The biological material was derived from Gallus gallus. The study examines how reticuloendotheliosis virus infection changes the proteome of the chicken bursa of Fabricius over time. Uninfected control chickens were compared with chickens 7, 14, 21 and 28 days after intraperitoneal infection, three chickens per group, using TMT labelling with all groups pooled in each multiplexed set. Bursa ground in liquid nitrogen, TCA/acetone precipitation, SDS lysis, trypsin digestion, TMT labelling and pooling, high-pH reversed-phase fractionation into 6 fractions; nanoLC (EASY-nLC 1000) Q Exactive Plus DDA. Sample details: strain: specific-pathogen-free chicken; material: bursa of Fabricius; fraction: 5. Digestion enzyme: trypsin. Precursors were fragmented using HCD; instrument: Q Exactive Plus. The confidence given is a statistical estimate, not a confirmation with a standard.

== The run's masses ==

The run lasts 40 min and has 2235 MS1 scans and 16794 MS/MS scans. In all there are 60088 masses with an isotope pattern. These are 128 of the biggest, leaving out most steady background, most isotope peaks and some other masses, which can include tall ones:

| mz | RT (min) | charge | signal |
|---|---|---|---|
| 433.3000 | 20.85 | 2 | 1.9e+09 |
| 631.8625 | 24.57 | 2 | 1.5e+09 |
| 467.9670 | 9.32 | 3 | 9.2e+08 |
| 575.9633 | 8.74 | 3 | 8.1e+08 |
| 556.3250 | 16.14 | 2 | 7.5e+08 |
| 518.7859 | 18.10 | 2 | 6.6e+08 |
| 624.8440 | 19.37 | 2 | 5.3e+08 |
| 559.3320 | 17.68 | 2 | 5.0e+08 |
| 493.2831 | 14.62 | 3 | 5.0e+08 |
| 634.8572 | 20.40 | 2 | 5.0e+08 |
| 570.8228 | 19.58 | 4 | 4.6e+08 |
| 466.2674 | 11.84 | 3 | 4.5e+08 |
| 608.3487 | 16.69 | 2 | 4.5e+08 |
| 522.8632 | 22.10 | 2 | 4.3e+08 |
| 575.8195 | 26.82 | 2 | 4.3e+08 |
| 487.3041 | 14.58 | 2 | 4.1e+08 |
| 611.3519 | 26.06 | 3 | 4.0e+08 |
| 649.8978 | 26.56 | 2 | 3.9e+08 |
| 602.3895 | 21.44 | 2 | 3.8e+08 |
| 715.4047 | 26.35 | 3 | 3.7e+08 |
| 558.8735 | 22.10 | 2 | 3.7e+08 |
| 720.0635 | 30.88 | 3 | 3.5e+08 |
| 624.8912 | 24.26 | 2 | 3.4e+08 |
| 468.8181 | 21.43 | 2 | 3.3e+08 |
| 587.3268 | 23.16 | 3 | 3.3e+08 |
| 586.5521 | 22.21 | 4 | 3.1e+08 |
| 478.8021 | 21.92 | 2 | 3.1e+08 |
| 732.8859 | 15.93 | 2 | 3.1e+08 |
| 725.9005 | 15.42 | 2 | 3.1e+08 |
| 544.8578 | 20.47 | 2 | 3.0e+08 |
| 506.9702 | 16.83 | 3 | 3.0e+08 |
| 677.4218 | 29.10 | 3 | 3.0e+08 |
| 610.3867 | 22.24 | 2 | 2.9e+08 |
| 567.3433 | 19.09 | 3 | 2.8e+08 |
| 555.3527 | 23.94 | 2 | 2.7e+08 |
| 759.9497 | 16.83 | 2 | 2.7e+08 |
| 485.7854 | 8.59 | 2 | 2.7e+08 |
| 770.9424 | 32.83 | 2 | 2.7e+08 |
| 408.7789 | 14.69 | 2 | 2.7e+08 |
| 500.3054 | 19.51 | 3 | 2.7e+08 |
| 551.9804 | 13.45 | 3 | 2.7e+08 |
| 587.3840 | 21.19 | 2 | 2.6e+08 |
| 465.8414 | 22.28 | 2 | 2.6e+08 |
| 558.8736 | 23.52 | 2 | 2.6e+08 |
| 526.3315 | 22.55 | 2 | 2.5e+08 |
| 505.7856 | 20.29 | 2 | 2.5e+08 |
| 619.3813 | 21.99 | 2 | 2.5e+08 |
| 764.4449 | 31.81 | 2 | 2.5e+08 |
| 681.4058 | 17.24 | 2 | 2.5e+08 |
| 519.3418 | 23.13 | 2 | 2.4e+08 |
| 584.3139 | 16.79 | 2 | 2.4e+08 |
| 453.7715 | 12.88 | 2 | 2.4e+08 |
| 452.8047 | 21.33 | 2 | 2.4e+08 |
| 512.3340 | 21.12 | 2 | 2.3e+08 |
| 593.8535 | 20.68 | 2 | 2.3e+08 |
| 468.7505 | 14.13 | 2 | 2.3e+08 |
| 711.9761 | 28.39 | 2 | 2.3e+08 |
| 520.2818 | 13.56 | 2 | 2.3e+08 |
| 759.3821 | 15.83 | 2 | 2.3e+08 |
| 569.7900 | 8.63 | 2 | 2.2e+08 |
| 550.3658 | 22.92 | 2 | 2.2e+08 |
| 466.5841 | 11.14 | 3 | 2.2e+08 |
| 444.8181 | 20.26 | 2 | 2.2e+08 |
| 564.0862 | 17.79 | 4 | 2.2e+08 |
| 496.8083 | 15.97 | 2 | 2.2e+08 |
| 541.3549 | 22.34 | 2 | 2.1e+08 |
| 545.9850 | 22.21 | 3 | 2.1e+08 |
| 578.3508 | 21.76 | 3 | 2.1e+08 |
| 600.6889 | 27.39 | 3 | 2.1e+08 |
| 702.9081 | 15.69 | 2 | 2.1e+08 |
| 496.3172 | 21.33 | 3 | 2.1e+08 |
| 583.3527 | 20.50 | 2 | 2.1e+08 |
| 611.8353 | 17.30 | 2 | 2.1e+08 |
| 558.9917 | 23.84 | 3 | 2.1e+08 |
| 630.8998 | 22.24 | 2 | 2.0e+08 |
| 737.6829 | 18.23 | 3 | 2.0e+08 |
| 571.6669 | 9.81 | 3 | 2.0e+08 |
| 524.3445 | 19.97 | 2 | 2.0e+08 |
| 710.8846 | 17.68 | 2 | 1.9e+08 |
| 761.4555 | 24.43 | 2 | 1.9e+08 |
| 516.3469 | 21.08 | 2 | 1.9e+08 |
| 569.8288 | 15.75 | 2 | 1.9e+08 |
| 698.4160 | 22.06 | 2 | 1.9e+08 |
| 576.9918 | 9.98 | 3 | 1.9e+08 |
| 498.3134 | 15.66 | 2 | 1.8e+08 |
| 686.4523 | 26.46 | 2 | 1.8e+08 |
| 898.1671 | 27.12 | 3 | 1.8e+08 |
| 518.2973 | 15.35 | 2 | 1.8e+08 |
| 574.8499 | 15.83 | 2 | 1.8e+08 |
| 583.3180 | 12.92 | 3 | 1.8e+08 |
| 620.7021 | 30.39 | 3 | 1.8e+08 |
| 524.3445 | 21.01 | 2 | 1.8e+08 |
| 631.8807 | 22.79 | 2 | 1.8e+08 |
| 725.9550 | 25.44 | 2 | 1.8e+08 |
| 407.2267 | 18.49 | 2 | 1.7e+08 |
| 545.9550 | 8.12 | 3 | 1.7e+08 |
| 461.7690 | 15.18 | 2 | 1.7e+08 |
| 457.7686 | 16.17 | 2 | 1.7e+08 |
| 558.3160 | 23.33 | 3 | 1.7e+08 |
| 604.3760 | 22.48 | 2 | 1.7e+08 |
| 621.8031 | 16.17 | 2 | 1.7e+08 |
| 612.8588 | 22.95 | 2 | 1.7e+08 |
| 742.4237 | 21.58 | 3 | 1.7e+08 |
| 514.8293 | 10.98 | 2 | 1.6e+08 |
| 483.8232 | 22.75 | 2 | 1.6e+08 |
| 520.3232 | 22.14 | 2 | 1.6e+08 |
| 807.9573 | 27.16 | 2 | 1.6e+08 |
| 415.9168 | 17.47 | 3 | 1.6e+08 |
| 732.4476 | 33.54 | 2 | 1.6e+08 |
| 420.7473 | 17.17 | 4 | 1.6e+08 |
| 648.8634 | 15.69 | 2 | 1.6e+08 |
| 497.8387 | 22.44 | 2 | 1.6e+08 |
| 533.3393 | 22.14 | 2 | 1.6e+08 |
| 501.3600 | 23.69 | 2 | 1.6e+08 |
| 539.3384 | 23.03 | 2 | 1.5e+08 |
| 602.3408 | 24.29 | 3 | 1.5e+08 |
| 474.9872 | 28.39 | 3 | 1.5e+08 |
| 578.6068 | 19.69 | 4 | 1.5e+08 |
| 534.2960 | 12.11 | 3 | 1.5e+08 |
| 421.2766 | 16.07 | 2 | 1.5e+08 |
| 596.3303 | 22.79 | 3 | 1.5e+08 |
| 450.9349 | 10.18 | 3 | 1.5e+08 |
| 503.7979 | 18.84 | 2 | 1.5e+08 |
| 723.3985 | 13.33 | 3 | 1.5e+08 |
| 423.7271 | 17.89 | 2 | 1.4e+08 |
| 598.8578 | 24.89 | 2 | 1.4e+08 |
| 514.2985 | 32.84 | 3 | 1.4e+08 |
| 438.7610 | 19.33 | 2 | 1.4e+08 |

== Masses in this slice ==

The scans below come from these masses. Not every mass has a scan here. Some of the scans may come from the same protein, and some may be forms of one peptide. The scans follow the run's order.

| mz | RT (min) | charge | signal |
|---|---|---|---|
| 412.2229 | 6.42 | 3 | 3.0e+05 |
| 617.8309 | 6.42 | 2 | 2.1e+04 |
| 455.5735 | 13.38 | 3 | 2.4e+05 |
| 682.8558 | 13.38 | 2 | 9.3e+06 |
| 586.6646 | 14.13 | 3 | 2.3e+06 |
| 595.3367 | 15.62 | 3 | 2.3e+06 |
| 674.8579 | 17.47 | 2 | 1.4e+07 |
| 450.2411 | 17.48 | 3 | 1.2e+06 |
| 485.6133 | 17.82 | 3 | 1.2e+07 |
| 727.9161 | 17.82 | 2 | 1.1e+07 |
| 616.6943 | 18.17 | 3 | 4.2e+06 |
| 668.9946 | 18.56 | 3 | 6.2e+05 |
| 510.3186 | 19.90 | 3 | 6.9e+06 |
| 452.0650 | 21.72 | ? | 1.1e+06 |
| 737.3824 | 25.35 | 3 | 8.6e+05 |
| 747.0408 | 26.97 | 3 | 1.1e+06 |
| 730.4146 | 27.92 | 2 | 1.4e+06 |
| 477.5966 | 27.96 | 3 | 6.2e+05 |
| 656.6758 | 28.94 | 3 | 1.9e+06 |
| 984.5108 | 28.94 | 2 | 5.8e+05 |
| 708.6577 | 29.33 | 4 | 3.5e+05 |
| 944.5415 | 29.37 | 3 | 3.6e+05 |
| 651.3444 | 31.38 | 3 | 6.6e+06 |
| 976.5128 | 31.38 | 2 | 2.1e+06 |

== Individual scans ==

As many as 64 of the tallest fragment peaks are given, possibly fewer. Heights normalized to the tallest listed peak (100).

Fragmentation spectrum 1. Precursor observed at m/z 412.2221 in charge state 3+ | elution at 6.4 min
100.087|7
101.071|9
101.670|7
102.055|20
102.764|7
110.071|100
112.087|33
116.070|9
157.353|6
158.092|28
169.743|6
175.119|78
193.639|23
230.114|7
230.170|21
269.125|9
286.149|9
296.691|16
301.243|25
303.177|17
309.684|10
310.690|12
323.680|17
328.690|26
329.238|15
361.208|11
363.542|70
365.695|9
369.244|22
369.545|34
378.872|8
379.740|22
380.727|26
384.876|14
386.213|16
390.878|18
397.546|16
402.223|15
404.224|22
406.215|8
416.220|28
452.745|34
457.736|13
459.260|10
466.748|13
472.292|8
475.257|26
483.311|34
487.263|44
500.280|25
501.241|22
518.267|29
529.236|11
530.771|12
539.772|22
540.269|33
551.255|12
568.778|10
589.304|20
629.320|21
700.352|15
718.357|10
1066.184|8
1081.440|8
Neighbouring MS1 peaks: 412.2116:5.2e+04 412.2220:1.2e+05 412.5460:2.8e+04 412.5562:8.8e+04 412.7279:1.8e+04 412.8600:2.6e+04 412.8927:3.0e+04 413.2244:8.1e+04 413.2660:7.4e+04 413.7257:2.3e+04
First choice: (+229.16)-RMEANTQR [very high]
From: Ribosomal protein S6 kinase alpha-5 (RPS6KA5, Q5F3L1)
Labelled peaks:
  101.071 immonium Q
  102.055 immonium E
  112.087 immonium R-17
  158.092 y1-17
  175.119 y1
  193.639 b1(2+)
  230.170 tag ion
  286.149 y2-17
  303.177 y2
  323.680 b3(2+)
  386.213 y3-18
  404.224 y3
  406.215 parent-18(3+)
  416.220 b5(2+)
  457.736 b6-18(2+)
  466.748 b6(2+)
  500.280 b2-17
  501.241 y4-17
  518.267 y4
  530.771 b7(2+)
  589.304 y5
  629.320 b3-17

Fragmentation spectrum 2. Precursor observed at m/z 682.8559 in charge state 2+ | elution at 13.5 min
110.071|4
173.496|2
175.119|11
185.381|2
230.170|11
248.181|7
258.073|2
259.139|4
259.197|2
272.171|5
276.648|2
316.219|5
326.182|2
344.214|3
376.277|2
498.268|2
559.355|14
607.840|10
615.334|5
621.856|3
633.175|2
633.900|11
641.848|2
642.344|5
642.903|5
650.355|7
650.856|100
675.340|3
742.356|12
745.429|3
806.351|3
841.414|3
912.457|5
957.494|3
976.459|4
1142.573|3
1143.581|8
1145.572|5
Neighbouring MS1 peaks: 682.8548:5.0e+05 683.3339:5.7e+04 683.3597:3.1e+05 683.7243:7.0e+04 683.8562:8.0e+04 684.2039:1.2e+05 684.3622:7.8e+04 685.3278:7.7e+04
First choice: (+229.16)-NM(+15.99)EADVAITR [very high]
From: 2-oxoglutarate dehydrogenase complex component E1 (OGDH, A0A8V0Z715)
Labelled peaks:
  175.119 y1
  230.170 tag ion
  259.139 y2-17
  316.219 a1
  344.214 b1
  559.355 y5
  650.856 parent-64(2+)
  742.356 b5-64
  806.351 b5
  912.457 b7-64
  957.494 y9-64
  976.459 b7

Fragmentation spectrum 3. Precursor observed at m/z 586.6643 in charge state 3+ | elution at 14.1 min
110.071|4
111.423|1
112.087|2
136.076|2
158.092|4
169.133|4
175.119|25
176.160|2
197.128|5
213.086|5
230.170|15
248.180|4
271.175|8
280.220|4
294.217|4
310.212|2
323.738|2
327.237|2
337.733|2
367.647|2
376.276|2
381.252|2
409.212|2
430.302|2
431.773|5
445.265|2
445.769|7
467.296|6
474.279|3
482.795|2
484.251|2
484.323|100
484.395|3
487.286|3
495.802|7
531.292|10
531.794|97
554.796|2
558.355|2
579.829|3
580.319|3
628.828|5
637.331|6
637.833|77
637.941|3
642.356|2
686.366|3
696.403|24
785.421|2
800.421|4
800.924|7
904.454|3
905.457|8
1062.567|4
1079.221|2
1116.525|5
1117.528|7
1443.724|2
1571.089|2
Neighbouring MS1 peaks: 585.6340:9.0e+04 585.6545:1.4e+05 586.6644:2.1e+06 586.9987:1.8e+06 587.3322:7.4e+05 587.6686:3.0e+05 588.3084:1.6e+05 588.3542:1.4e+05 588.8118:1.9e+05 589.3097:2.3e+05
First choice: (+229.16)-K(+229.16)SSEGDPDPVLR [very high]
From: Probable ATP-dependent RNA helicase DHX35 (DHX35, A0A8V0ZUF1)
Labelled peaks:
  112.087 immonium R-17
  158.092 y1-17
  169.133 int. PV-28
  175.119 y1
  197.128 int. PV
  213.086 int. DP
  230.170 tag ion
  271.175 y2-17
  294.217 b1(2+)
  310.212 int. PVL
  337.733 b2(2+)
  381.252 b3(2+)
  445.769 b4(2+)
  467.296 y4-17
  474.279 b5(2+)
  484.323 y4
  531.794 b6(2+)
  580.319 b7(2+)
  628.828 b8-18(2+)
  637.833 b8(2+)
  686.366 b9(2+)
  696.403 y6

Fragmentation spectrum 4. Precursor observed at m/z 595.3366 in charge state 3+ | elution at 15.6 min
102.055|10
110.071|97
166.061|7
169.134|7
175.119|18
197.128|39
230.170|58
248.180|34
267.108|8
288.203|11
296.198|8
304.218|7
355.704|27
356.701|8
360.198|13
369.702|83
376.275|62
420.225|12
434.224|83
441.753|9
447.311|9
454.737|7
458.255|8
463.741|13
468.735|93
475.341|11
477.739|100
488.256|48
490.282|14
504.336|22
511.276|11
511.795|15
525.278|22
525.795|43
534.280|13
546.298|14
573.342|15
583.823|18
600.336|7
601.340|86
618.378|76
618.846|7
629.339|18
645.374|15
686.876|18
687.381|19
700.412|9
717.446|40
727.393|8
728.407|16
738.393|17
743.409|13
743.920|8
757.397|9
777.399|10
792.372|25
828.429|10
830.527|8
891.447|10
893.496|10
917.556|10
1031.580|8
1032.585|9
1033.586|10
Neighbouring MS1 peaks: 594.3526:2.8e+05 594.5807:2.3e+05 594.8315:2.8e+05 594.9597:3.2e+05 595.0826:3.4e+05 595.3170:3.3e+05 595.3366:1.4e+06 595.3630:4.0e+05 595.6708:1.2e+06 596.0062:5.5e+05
First choice: (+229.16)-EEIHESLVNQK(+229.16) [very high]
From: Serine/threonine-protein kinase MARK1 (MARK1, A0A8V0Z157)
Labelled peaks:
  102.055 immonium E
  110.071 immonium H
  230.170 tag ion
  267.108 int. HE
  369.702 b4(2+)
  376.275 y1
  434.224 b5(2+)
  468.735 b6-18(2+)
  477.739 b6(2+)
  488.256 b2
  504.336 y2
  525.278 b7-18(2+)
  534.280 b7(2+)
  573.342 a3
  583.823 b8(2+)
  601.340 b3
  618.378 y3
  700.412 y4-17
  717.446 y4
  738.393 b4
  830.527 y5
  917.556 y6

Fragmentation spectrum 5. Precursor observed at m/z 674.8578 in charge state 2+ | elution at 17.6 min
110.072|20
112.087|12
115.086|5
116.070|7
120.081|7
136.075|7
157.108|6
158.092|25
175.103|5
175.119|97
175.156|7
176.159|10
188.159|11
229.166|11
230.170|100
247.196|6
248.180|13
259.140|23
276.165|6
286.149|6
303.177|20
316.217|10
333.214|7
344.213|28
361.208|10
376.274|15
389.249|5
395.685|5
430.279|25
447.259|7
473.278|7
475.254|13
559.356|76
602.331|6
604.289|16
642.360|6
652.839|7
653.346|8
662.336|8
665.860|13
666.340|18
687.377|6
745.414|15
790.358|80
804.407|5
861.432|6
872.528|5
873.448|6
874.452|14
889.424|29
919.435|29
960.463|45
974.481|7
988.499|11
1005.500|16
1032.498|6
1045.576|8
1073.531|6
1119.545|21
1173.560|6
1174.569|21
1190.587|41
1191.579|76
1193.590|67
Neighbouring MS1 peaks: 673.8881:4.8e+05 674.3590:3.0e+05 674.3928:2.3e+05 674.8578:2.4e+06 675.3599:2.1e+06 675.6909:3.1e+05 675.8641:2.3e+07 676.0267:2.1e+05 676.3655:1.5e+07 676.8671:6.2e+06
Compared with scan 2, this peptide measures about 16.00 Da lighter. Shared peaks include scan 2's b1, y1 and y5. Moved by the same mass: scan 2's b5 to 790.358, b7 to 960.463.
First choice: (+229.16)-NMEADVAITR [very high]
From: 2-oxoglutarate dehydrogenase complex component E1 (OGDH, A0A8V0Z715)
Labelled peaks:
  112.087 immonium R-17
  157.108 y1-18
  158.092 y1-17
  175.119 y1
  230.170 tag ion
  259.140 y2-17
  276.165 y2
  316.217 a1
  344.213 b1
  389.249 y3
  447.259 a2
  475.254 b2
  559.356 y5
  604.289 b3
  665.860 parent-18(2+)
  666.340 parent-17(2+)
  745.414 y7
  790.358 b5
  861.432 a6
  874.452 y8
  889.424 b6
  960.463 b7
  1005.500 y9
  1073.531 b8

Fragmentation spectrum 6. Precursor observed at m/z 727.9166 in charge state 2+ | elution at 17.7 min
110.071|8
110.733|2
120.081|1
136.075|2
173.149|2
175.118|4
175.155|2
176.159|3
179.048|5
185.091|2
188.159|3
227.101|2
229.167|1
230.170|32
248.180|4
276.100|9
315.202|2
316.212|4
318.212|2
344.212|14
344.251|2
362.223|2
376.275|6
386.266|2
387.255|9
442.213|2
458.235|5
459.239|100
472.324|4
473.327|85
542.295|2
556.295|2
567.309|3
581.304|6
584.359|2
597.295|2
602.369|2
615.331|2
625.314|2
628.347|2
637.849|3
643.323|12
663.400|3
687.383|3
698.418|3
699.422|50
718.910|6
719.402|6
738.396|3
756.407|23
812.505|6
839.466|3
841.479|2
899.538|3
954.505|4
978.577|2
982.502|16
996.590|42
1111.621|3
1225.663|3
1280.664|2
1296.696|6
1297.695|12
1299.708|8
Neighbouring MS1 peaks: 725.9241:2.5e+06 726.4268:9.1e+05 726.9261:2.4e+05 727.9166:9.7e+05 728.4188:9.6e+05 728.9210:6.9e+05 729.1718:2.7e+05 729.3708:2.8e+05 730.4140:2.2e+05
First choice: (+229.16)-NDPSLPEPK(+229.16) [very high]
From: Asparagine--tRNA ligase, cytoplasmic (RCJMB04_13p14, Q5ZK08)
Labelled peaks:
  185.091 int. PS
  227.101 int. PE
  230.170 tag ion
  344.212 b1
  376.275 y1
  442.213 b2-17
  459.239 b2
  473.327 y2
  556.295 b3
  584.359 y3-18
  602.369 y3
  615.331 a4
  625.314 b4-18
  643.323 b4
  699.422 y4
  718.910 parent-18(2+)
  719.402 parent-17(2+)
  738.396 b5-18
  756.407 b5
  812.505 y5
  899.538 y6
  954.505 a7
  978.577 y7-18
  982.502 b7
  996.590 y7
  1111.621 y8

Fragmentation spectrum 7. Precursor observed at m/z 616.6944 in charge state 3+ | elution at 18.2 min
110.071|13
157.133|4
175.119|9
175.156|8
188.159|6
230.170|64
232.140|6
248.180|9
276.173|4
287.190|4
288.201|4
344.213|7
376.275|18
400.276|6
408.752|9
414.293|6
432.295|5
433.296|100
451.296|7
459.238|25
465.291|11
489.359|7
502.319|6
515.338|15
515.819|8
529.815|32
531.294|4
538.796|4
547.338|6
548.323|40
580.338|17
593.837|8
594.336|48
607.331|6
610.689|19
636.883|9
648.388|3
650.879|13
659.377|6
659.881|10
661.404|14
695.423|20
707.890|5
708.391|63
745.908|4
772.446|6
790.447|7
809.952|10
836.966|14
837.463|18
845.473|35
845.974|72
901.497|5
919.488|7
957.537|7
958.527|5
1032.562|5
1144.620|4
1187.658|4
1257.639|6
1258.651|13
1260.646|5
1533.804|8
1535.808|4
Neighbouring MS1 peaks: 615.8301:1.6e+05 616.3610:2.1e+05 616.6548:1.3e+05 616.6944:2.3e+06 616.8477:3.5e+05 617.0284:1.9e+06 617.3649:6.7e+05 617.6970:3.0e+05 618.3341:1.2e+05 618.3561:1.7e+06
First choice: none found

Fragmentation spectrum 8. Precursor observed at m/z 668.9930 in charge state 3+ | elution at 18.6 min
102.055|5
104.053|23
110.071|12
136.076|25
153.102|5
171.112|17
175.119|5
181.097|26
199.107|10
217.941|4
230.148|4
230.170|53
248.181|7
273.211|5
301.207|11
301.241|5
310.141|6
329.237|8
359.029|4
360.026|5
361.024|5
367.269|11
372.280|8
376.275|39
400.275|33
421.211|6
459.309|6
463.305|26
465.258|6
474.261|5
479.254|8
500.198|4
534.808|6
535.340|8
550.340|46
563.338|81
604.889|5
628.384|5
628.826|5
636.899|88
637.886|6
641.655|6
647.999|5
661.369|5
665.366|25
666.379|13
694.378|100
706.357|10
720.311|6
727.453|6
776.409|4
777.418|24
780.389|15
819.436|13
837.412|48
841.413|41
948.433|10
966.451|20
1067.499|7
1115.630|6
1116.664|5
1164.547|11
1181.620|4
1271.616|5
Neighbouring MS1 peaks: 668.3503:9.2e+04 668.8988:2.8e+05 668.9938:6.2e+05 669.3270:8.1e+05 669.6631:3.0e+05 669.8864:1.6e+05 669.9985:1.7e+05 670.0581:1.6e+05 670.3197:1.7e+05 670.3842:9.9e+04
First choice: (+229.16)-AVYMM(+15.99)PTEGDDSSK(+229.16) [very high]
From: Ubiquitin carboxyl-terminal hydrolase 7 (USP7, Q6U7I1)
Labelled peaks:
  102.055 immonium E
  104.053 immonium M
  136.076 immonium Y
  171.112 int. PT-28
  181.097 int. PT-18
  199.107 int. PT
  230.170 tag ion
  273.211 a1
  301.207 b1
  372.280 a2
  376.275 y1
  400.275 b2
  463.305 y2
  500.198 int. PTEGD
  535.340 a3
  550.340 y3
  563.338 b3
  665.366 y4
  666.379 a4
  694.378 b4
  777.418 b5-64
  780.389 y5
  837.412 y6
  841.413 b5
  966.451 y7
  1067.499 y8
  1164.547 y9

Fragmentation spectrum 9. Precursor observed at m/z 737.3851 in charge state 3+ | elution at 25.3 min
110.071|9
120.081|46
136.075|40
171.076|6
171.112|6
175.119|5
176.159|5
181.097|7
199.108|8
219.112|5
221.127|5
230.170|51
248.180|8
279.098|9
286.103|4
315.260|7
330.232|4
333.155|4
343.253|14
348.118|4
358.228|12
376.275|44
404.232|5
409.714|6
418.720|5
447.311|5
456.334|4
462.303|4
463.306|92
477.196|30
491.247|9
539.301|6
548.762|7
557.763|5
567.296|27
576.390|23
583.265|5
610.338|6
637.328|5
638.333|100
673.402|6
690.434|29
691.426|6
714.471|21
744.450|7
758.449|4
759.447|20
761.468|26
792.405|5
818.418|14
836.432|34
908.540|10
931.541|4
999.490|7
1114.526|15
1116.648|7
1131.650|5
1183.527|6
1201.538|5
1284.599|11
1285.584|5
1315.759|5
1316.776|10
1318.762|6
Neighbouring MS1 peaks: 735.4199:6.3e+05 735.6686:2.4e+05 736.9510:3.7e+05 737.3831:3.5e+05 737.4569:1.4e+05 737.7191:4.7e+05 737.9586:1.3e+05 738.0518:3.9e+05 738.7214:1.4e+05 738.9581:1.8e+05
First choice: (+229.16)-SSYAPTYDSTFANISK(+229.16) [very high]
From: Bromodomain-containing protein 7 (BRD7, Q5ZKG2)
Labelled peaks:
  120.081 immonium F
  136.075 immonium Y
  171.112 int. PT-28
  181.097 int. PT-18
  199.108 int. PT
  219.112 int. FA
  230.170 tag ion
  279.098 int. YD
  333.155 int. FAN
  376.275 y1
  404.232 b2
  463.306 y2
  477.196 int. PTYD
  539.301 a3
  567.296 b3
  576.390 y3
  610.338 a4
  638.333 b4
  673.402 y4-17
  690.434 y4
  744.450 y5-17
  761.468 y5
  818.418 b6-18
  836.432 b6
  908.540 y6
  999.490 b7
  1114.526 b8
  1284.599 b10-18

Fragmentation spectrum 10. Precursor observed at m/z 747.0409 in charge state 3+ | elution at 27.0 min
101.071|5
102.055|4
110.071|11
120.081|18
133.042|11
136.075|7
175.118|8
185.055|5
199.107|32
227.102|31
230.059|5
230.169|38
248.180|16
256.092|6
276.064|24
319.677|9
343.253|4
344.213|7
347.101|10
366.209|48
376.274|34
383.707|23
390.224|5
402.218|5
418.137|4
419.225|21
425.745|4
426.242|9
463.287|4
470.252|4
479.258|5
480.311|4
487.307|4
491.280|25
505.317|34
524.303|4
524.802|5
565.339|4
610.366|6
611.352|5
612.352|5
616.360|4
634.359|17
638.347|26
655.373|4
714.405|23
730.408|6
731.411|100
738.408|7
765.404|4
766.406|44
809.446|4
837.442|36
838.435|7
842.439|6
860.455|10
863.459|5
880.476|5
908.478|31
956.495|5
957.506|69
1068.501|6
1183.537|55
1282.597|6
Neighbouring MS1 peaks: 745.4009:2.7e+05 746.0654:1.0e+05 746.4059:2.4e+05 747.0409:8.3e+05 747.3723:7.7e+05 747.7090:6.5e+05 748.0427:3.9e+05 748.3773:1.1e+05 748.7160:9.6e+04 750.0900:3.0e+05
First choice: (+229.16)-NFFQAAC(+57.02)DVPEPEEK(+229.16) [very high]
From: IQ motif containing GTPase activating protein 2 (IQGAP2, A0A8V0Y7K9)
Labelled peaks:
  101.071 immonium Q
  102.055 immonium E
  120.081 immonium F
  133.042 immonium C(cam)
  199.107 int. PE-28
  227.102 int. PE
  230.169 tag ion
  276.064 int. C(+57.02)D
  344.213 b1
  347.101 int. AC(+57.02)D
  366.209 y4(2+)
  376.274 y1
  418.137 int. AAC(+57.02)D
  463.287 a2
  470.252 y6-18(2+)
  479.258 y6(2+)
  487.307 y2-18
  491.280 b2
  505.317 y2
  634.359 y3
  638.347 b3
  731.411 y4
  738.408 a4
  766.406 b4
  809.446 a5
  837.442 b5
  842.439 y5-18
  860.455 y5
  908.478 b6
  957.506 y6
  1068.501 b7
  1183.537 b8
  1282.597 b9

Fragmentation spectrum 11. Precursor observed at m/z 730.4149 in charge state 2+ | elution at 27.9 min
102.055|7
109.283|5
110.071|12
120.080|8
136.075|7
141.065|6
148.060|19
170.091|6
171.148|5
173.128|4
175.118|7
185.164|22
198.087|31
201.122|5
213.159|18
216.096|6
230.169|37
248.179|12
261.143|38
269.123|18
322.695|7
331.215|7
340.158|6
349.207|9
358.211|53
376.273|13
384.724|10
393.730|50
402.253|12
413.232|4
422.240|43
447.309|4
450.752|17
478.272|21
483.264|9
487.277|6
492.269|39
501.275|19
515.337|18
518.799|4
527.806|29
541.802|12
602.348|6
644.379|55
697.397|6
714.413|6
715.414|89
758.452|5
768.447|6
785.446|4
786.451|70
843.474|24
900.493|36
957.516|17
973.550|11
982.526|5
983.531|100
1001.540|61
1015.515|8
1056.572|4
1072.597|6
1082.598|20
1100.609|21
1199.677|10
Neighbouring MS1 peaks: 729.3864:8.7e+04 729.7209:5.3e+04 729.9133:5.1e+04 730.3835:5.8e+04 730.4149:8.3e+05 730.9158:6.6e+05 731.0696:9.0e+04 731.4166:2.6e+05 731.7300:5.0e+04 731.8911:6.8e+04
First choice: (+229.16)-TALEAAGGTVVLE [very high]
From: Large ribosomal subunit protein bL12m (MRPL12, A0A8V1ALS2)
Labelled peaks:
  102.055 immonium E
  148.060 y1
  173.128 int. TV-28
  185.164 int. VL-28
  198.087 int. GGT-18
  201.122 int. TV
  213.159 int. VL
  216.096 int. GGT
  230.169 tag ion
  261.143 y2
  331.215 b1
  402.253 b2
  515.337 b3
  644.379 b4
  715.414 b5
  758.452 a6
  768.447 b6-18
  786.451 b6
  843.474 b7
  900.493 b8
  973.550 a9
  983.531 b9-18
  1001.540 b9
  1082.598 b10-18
  1100.609 b10
  1199.677 b11

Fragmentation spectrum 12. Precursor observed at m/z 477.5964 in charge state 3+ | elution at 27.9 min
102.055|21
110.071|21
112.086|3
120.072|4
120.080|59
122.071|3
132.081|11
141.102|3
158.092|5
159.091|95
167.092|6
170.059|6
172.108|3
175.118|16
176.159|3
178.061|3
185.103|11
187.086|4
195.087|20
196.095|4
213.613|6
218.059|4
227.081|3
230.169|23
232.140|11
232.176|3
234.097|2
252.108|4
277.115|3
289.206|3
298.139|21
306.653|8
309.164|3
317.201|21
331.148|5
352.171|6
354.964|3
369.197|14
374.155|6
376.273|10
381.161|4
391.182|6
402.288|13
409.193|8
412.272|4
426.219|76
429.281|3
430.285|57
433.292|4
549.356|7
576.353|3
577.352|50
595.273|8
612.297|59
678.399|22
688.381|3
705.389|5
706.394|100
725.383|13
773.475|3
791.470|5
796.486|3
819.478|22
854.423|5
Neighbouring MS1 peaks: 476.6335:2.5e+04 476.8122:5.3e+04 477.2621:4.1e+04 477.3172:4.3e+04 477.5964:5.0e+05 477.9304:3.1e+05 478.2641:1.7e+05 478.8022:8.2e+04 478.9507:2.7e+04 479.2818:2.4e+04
First choice: (+229.16)-SIFELWGHGR [very high]
From: tRNA (guanine(10)-N(2))-methyltransferase TRMT11 (TRMT11, Q6YJI5)
Labelled peaks:
  102.055 immonium E
  110.071 immonium H
  112.086 immonium R-17
  120.080 immonium F
  158.092 y1-17
  159.091 immonium W
  167.092 int. GH-28
  175.118 y1
  185.103 y3(2+)
  195.087 int. GH
  213.613 y4(2+)
  230.169 tag ion
  232.140 y2
  252.108 int. GHG
  277.115 int. FE
  289.206 a1
  298.139 y5-17(2+)
  306.653 y5(2+)
  317.201 b1
  352.171 y3-17
  369.197 y3
  402.288 a2
  409.193 y4-17
  412.272 b2-18
  426.219 y4
  430.285 b2
  549.356 a3
  577.352 b3
  595.273 y5-17
  612.297 y5
  678.399 a4
  688.381 b4-18
  706.394 b4
  725.383 y6
  819.478 b5
  854.423 y7

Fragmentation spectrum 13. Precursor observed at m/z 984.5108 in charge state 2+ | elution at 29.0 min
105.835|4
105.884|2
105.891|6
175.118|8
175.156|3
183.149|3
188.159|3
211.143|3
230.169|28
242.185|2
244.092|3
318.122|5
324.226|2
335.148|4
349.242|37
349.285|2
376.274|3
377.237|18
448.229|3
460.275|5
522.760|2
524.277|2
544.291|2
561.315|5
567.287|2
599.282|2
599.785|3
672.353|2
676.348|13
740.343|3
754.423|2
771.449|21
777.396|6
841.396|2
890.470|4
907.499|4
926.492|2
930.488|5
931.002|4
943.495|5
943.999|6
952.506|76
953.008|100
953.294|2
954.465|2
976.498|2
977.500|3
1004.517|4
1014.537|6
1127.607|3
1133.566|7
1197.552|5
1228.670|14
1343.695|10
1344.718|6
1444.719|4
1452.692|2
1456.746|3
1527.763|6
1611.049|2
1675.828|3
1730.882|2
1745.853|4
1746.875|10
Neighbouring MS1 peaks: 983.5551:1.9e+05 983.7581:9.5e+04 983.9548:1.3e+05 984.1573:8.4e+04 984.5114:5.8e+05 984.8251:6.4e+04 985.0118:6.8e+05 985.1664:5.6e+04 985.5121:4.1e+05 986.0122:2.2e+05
First choice: (+229.16)-FM(+15.99)TDTINEPILLC(+57.02)R [very high]
From: Asparagine--tRNA ligase, cytoplasmic (RCJMB04_13p14, Q5ZK08)
Labelled peaks:
  175.118 y1
  230.169 tag ion
  318.122 y2-17
  324.226 int. PIL
  335.148 y2
  349.242 a1
  377.237 b1
  448.229 y3
  460.275 b2-64
  524.277 b2
  544.291 y4-17
  561.315 y4
  672.353 y11(2+)
  676.348 b4-64
  740.343 b4
  754.423 y6-17
  771.449 y6
  777.396 b5-64
  841.396 b5
  952.506 parent-64(2+)
  953.008 parent-64(2+)+i
  954.465 b6
  1004.517 b7-64
  1014.537 y8
  1127.607 y9
  1133.566 b8-64
  1197.552 b8
  1228.670 y10
  1343.695 y11
  1444.719 y12

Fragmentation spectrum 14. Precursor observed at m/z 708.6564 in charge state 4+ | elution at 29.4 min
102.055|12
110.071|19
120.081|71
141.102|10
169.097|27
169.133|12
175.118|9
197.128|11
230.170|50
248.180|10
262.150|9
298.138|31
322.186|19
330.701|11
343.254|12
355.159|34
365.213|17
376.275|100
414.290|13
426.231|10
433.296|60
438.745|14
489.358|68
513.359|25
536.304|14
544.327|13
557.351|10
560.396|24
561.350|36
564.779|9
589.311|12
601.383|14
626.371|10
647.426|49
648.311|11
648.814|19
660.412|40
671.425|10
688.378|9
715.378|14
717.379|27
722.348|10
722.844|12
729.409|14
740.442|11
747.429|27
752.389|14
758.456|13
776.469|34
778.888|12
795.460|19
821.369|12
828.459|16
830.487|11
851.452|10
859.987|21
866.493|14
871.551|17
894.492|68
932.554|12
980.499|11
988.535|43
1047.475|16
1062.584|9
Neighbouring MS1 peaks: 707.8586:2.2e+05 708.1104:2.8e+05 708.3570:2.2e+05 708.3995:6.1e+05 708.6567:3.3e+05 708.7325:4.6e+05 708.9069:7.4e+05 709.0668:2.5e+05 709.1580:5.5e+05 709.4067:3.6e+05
First choice: (+229.16)-NITLSLVANPSHLEAADPVVQGK(+229.16) [high]
From: 2-oxoglutarate dehydrogenase complex component E1 (OGDH, A0A8V0Z715)
Labelled peaks:
  102.055 immonium E
  110.071 immonium H
  230.170 tag ion
  355.159 int. AADP
  376.275 y1
  433.296 y2
  544.327 y3-17
  561.350 y3
  660.412 y4
  671.425 b4
  740.442 b5-18
  758.456 b5
  795.460 b13(2+)
  859.987 b14(2+)
  871.551 b6
  988.535 b17(2+)

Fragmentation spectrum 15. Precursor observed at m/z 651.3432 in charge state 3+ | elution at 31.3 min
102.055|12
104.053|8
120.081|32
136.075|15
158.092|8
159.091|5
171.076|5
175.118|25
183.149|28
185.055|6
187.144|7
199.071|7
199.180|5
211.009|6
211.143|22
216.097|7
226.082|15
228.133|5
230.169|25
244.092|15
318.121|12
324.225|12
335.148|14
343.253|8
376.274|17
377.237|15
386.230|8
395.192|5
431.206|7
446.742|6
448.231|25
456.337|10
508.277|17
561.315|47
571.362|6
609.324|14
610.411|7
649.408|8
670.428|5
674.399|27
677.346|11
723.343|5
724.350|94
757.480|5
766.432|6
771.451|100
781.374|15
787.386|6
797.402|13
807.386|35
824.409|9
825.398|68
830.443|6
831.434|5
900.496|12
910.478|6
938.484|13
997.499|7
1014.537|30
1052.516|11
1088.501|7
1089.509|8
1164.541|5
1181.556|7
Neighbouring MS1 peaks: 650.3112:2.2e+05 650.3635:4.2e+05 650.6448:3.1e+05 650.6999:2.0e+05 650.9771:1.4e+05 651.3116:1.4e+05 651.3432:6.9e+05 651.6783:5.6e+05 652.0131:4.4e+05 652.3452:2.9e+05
Relative to scan 13, this peptide measures about 16.00 Da lighter. The peaks in common include scan 13's b1, y1, y2, y3, y4, y6 and y8. Shifted by that mass: scan 13's b2 to 508.277, b4 to 724.350, b5 to 825.398, b6 to 938.484, b8 to 1181.556.
First choice: (+229.16)-FMTDTINEPILLC(+57.02)R [very high]
From: Asparagine--tRNA ligase, cytoplasmic (RCJMB04_13p14, Q5ZK08)
Labelled peaks:
  102.055 immonium E
  104.053 immonium M
  120.081 immonium F
  158.092 y1-17
  175.118 y1
  183.149 int. PI-28
  211.143 int. PI
  216.097 int. NE-28
  226.082 int. NE-18
  228.133 int. IN
  230.169 tag ion
  244.092 int. NE
  318.121 y2-17
  324.225 int. PIL
  335.148 y2
  377.237 b1
  386.230 y6(2+)
  431.206 y3-17
  448.231 y3
  508.277 b2
  561.315 y4
  609.324 b3
  674.399 y5
  724.350 b4
  771.451 y6
  797.402 a5
  807.386 b5-18
  825.398 b5
  900.496 y7
  938.484 b6
  1014.537 y8
  1052.516 b7
  1164.541 b8-17
  1181.556 b8

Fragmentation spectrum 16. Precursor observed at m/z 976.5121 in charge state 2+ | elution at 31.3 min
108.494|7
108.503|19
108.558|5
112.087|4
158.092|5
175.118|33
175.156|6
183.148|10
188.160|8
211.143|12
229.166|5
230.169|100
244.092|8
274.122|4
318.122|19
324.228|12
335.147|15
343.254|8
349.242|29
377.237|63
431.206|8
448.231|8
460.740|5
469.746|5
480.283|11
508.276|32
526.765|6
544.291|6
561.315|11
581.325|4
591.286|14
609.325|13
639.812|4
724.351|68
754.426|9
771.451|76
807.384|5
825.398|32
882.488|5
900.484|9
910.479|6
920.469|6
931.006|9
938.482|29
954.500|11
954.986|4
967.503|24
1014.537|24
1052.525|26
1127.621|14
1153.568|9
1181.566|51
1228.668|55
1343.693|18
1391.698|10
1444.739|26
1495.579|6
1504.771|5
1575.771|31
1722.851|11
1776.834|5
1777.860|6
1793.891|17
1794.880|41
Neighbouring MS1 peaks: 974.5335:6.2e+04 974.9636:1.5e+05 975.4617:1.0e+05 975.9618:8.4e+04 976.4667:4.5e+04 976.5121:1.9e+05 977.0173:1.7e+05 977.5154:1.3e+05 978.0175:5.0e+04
The same neutral mass as scan 15, in a different charge state and at about the same time. The peaks in common include that scan's b7, b8, y1, y2, y3, y4, y6 and y8.
First choice: (+229.16)-FMTDTINEPILLC(+57.02)R [very high]
From: Asparagine--tRNA ligase, cytoplasmic (RCJMB04_13p14, Q5ZK08)
Labelled peaks:
  112.087 immonium R-17
  158.092 y1-17
  175.118 y1
  183.148 int. PI-28
  211.143 int. PI
  230.169 tag ion
  244.092 int. NE
  274.122 int. LC(+57.02)
  318.122 y2-17
  324.228 int. PIL
  335.147 y2
  349.242 a1
  377.237 b1
  431.206 y3-17
  448.231 y3
  480.283 a2
  508.276 b2
  544.291 y4-17
  561.315 y4
  581.325 a3
  609.325 b3
  724.351 b4
  754.426 y6-17
  771.451 y6
  807.384 b5-18
  825.398 b5
  882.488 y7-18
  920.469 b6-18
  938.482 b6
  967.503 parent-18(2+)
  1014.537 y8
  1052.525 b7
  1127.621 y9
  1153.568 a8
  1181.566 b8
  1228.668 y10
  1343.693 y11
  1391.698 b10
  1444.739 y12
  1575.771 y13

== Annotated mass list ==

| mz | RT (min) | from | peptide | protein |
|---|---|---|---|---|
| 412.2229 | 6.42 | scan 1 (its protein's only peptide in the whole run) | (+229.16)-RMEANTQR | RPS6KA5 (rests on one peptide) |
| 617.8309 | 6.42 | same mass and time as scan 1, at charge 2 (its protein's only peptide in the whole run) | (+229.16)-RMEANTQR | RPS6KA5 (rests on one peptide) |
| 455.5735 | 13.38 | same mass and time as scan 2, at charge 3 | (+229.16)-NM(+15.99)EADVAITR | OGDH |
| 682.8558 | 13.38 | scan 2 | (+229.16)-NM(+15.99)EADVAITR | OGDH |
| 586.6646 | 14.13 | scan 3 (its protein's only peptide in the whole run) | (+229.16)-K(+229.16)SSEGDPDPVLR | DHX35 (rests on one peptide) |
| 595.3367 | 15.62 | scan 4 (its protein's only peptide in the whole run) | (+229.16)-EEIHESLVNQK(+229.16) | MARK1 (rests on one peptide) |
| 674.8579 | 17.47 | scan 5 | (+229.16)-NMEADVAITR | OGDH |
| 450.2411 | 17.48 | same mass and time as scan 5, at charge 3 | (+229.16)-NMEADVAITR | OGDH |
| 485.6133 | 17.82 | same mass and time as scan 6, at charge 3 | (+229.16)-NDPSLPEPK(+229.16) | Asparagine--tRNA ligase, cytoplasmic (Q5ZK08) |
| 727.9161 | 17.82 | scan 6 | (+229.16)-NDPSLPEPK(+229.16) | Asparagine--tRNA ligase, cytoplasmic (Q5ZK08) |
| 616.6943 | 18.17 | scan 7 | not assigned | - |
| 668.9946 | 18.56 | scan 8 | (+229.16)-AVYMM(+15.99)PTEGDDSSK(+229.16) | USP7 |
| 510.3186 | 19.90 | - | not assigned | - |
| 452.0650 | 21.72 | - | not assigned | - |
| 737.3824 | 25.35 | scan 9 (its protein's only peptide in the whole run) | (+229.16)-SSYAPTYDSTFANISK(+229.16) | BRD7 (rests on one peptide) |
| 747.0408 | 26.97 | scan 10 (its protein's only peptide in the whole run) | (+229.16)-NFFQAAC(+57.02)DVPEPEEK(+229.16) | IQGAP2 (rests on one peptide) |
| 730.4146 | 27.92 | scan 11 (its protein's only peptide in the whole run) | (+229.16)-TALEAAGGTVVLE | MRPL12 (rests on one peptide) |
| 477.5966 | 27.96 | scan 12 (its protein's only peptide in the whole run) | (+229.16)-SIFELWGHGR | TRMT11 (rests on one peptide) |
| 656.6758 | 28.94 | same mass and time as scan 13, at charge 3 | (+229.16)-FM(+15.99)TDTINEPILLC(+57.02)R | Asparagine--tRNA ligase, cytoplasmic (Q5ZK08) |
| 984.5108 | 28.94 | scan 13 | (+229.16)-FM(+15.99)TDTINEPILLC(+57.02)R | Asparagine--tRNA ligase, cytoplasmic (Q5ZK08) |
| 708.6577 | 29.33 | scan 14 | (+229.16)-NITLSLVANPSHLEAADPVVQGK(+229.16) | OGDH |
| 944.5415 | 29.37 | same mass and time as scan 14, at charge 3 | (+229.16)-NITLSLVANPSHLEAADPVVQGK(+229.16) | OGDH |
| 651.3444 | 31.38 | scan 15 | (+229.16)-FMTDTINEPILLC(+57.02)R | Asparagine--tRNA ligase, cytoplasmic (Q5ZK08) |
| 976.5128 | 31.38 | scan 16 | (+229.16)-FMTDTINEPILLC(+57.02)R | Asparagine--tRNA ligase, cytoplasmic (Q5ZK08) |

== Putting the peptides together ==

- Scans 2, 5 and 14: 2 peptides of 2-oxoglutarate dehydrogenase complex component E1 (OGDH, A0A8V0Z715). These scans cover residues 364-386 and 917-926 of its 1020 residues.
- Scans 6, 13, 15 and 16: 2 peptides of Asparagine--tRNA ligase, cytoplasmic (RCJMB04_13p14, Q5ZK08). These scans cover residues 116-124 and 437-450 of its 559 residues.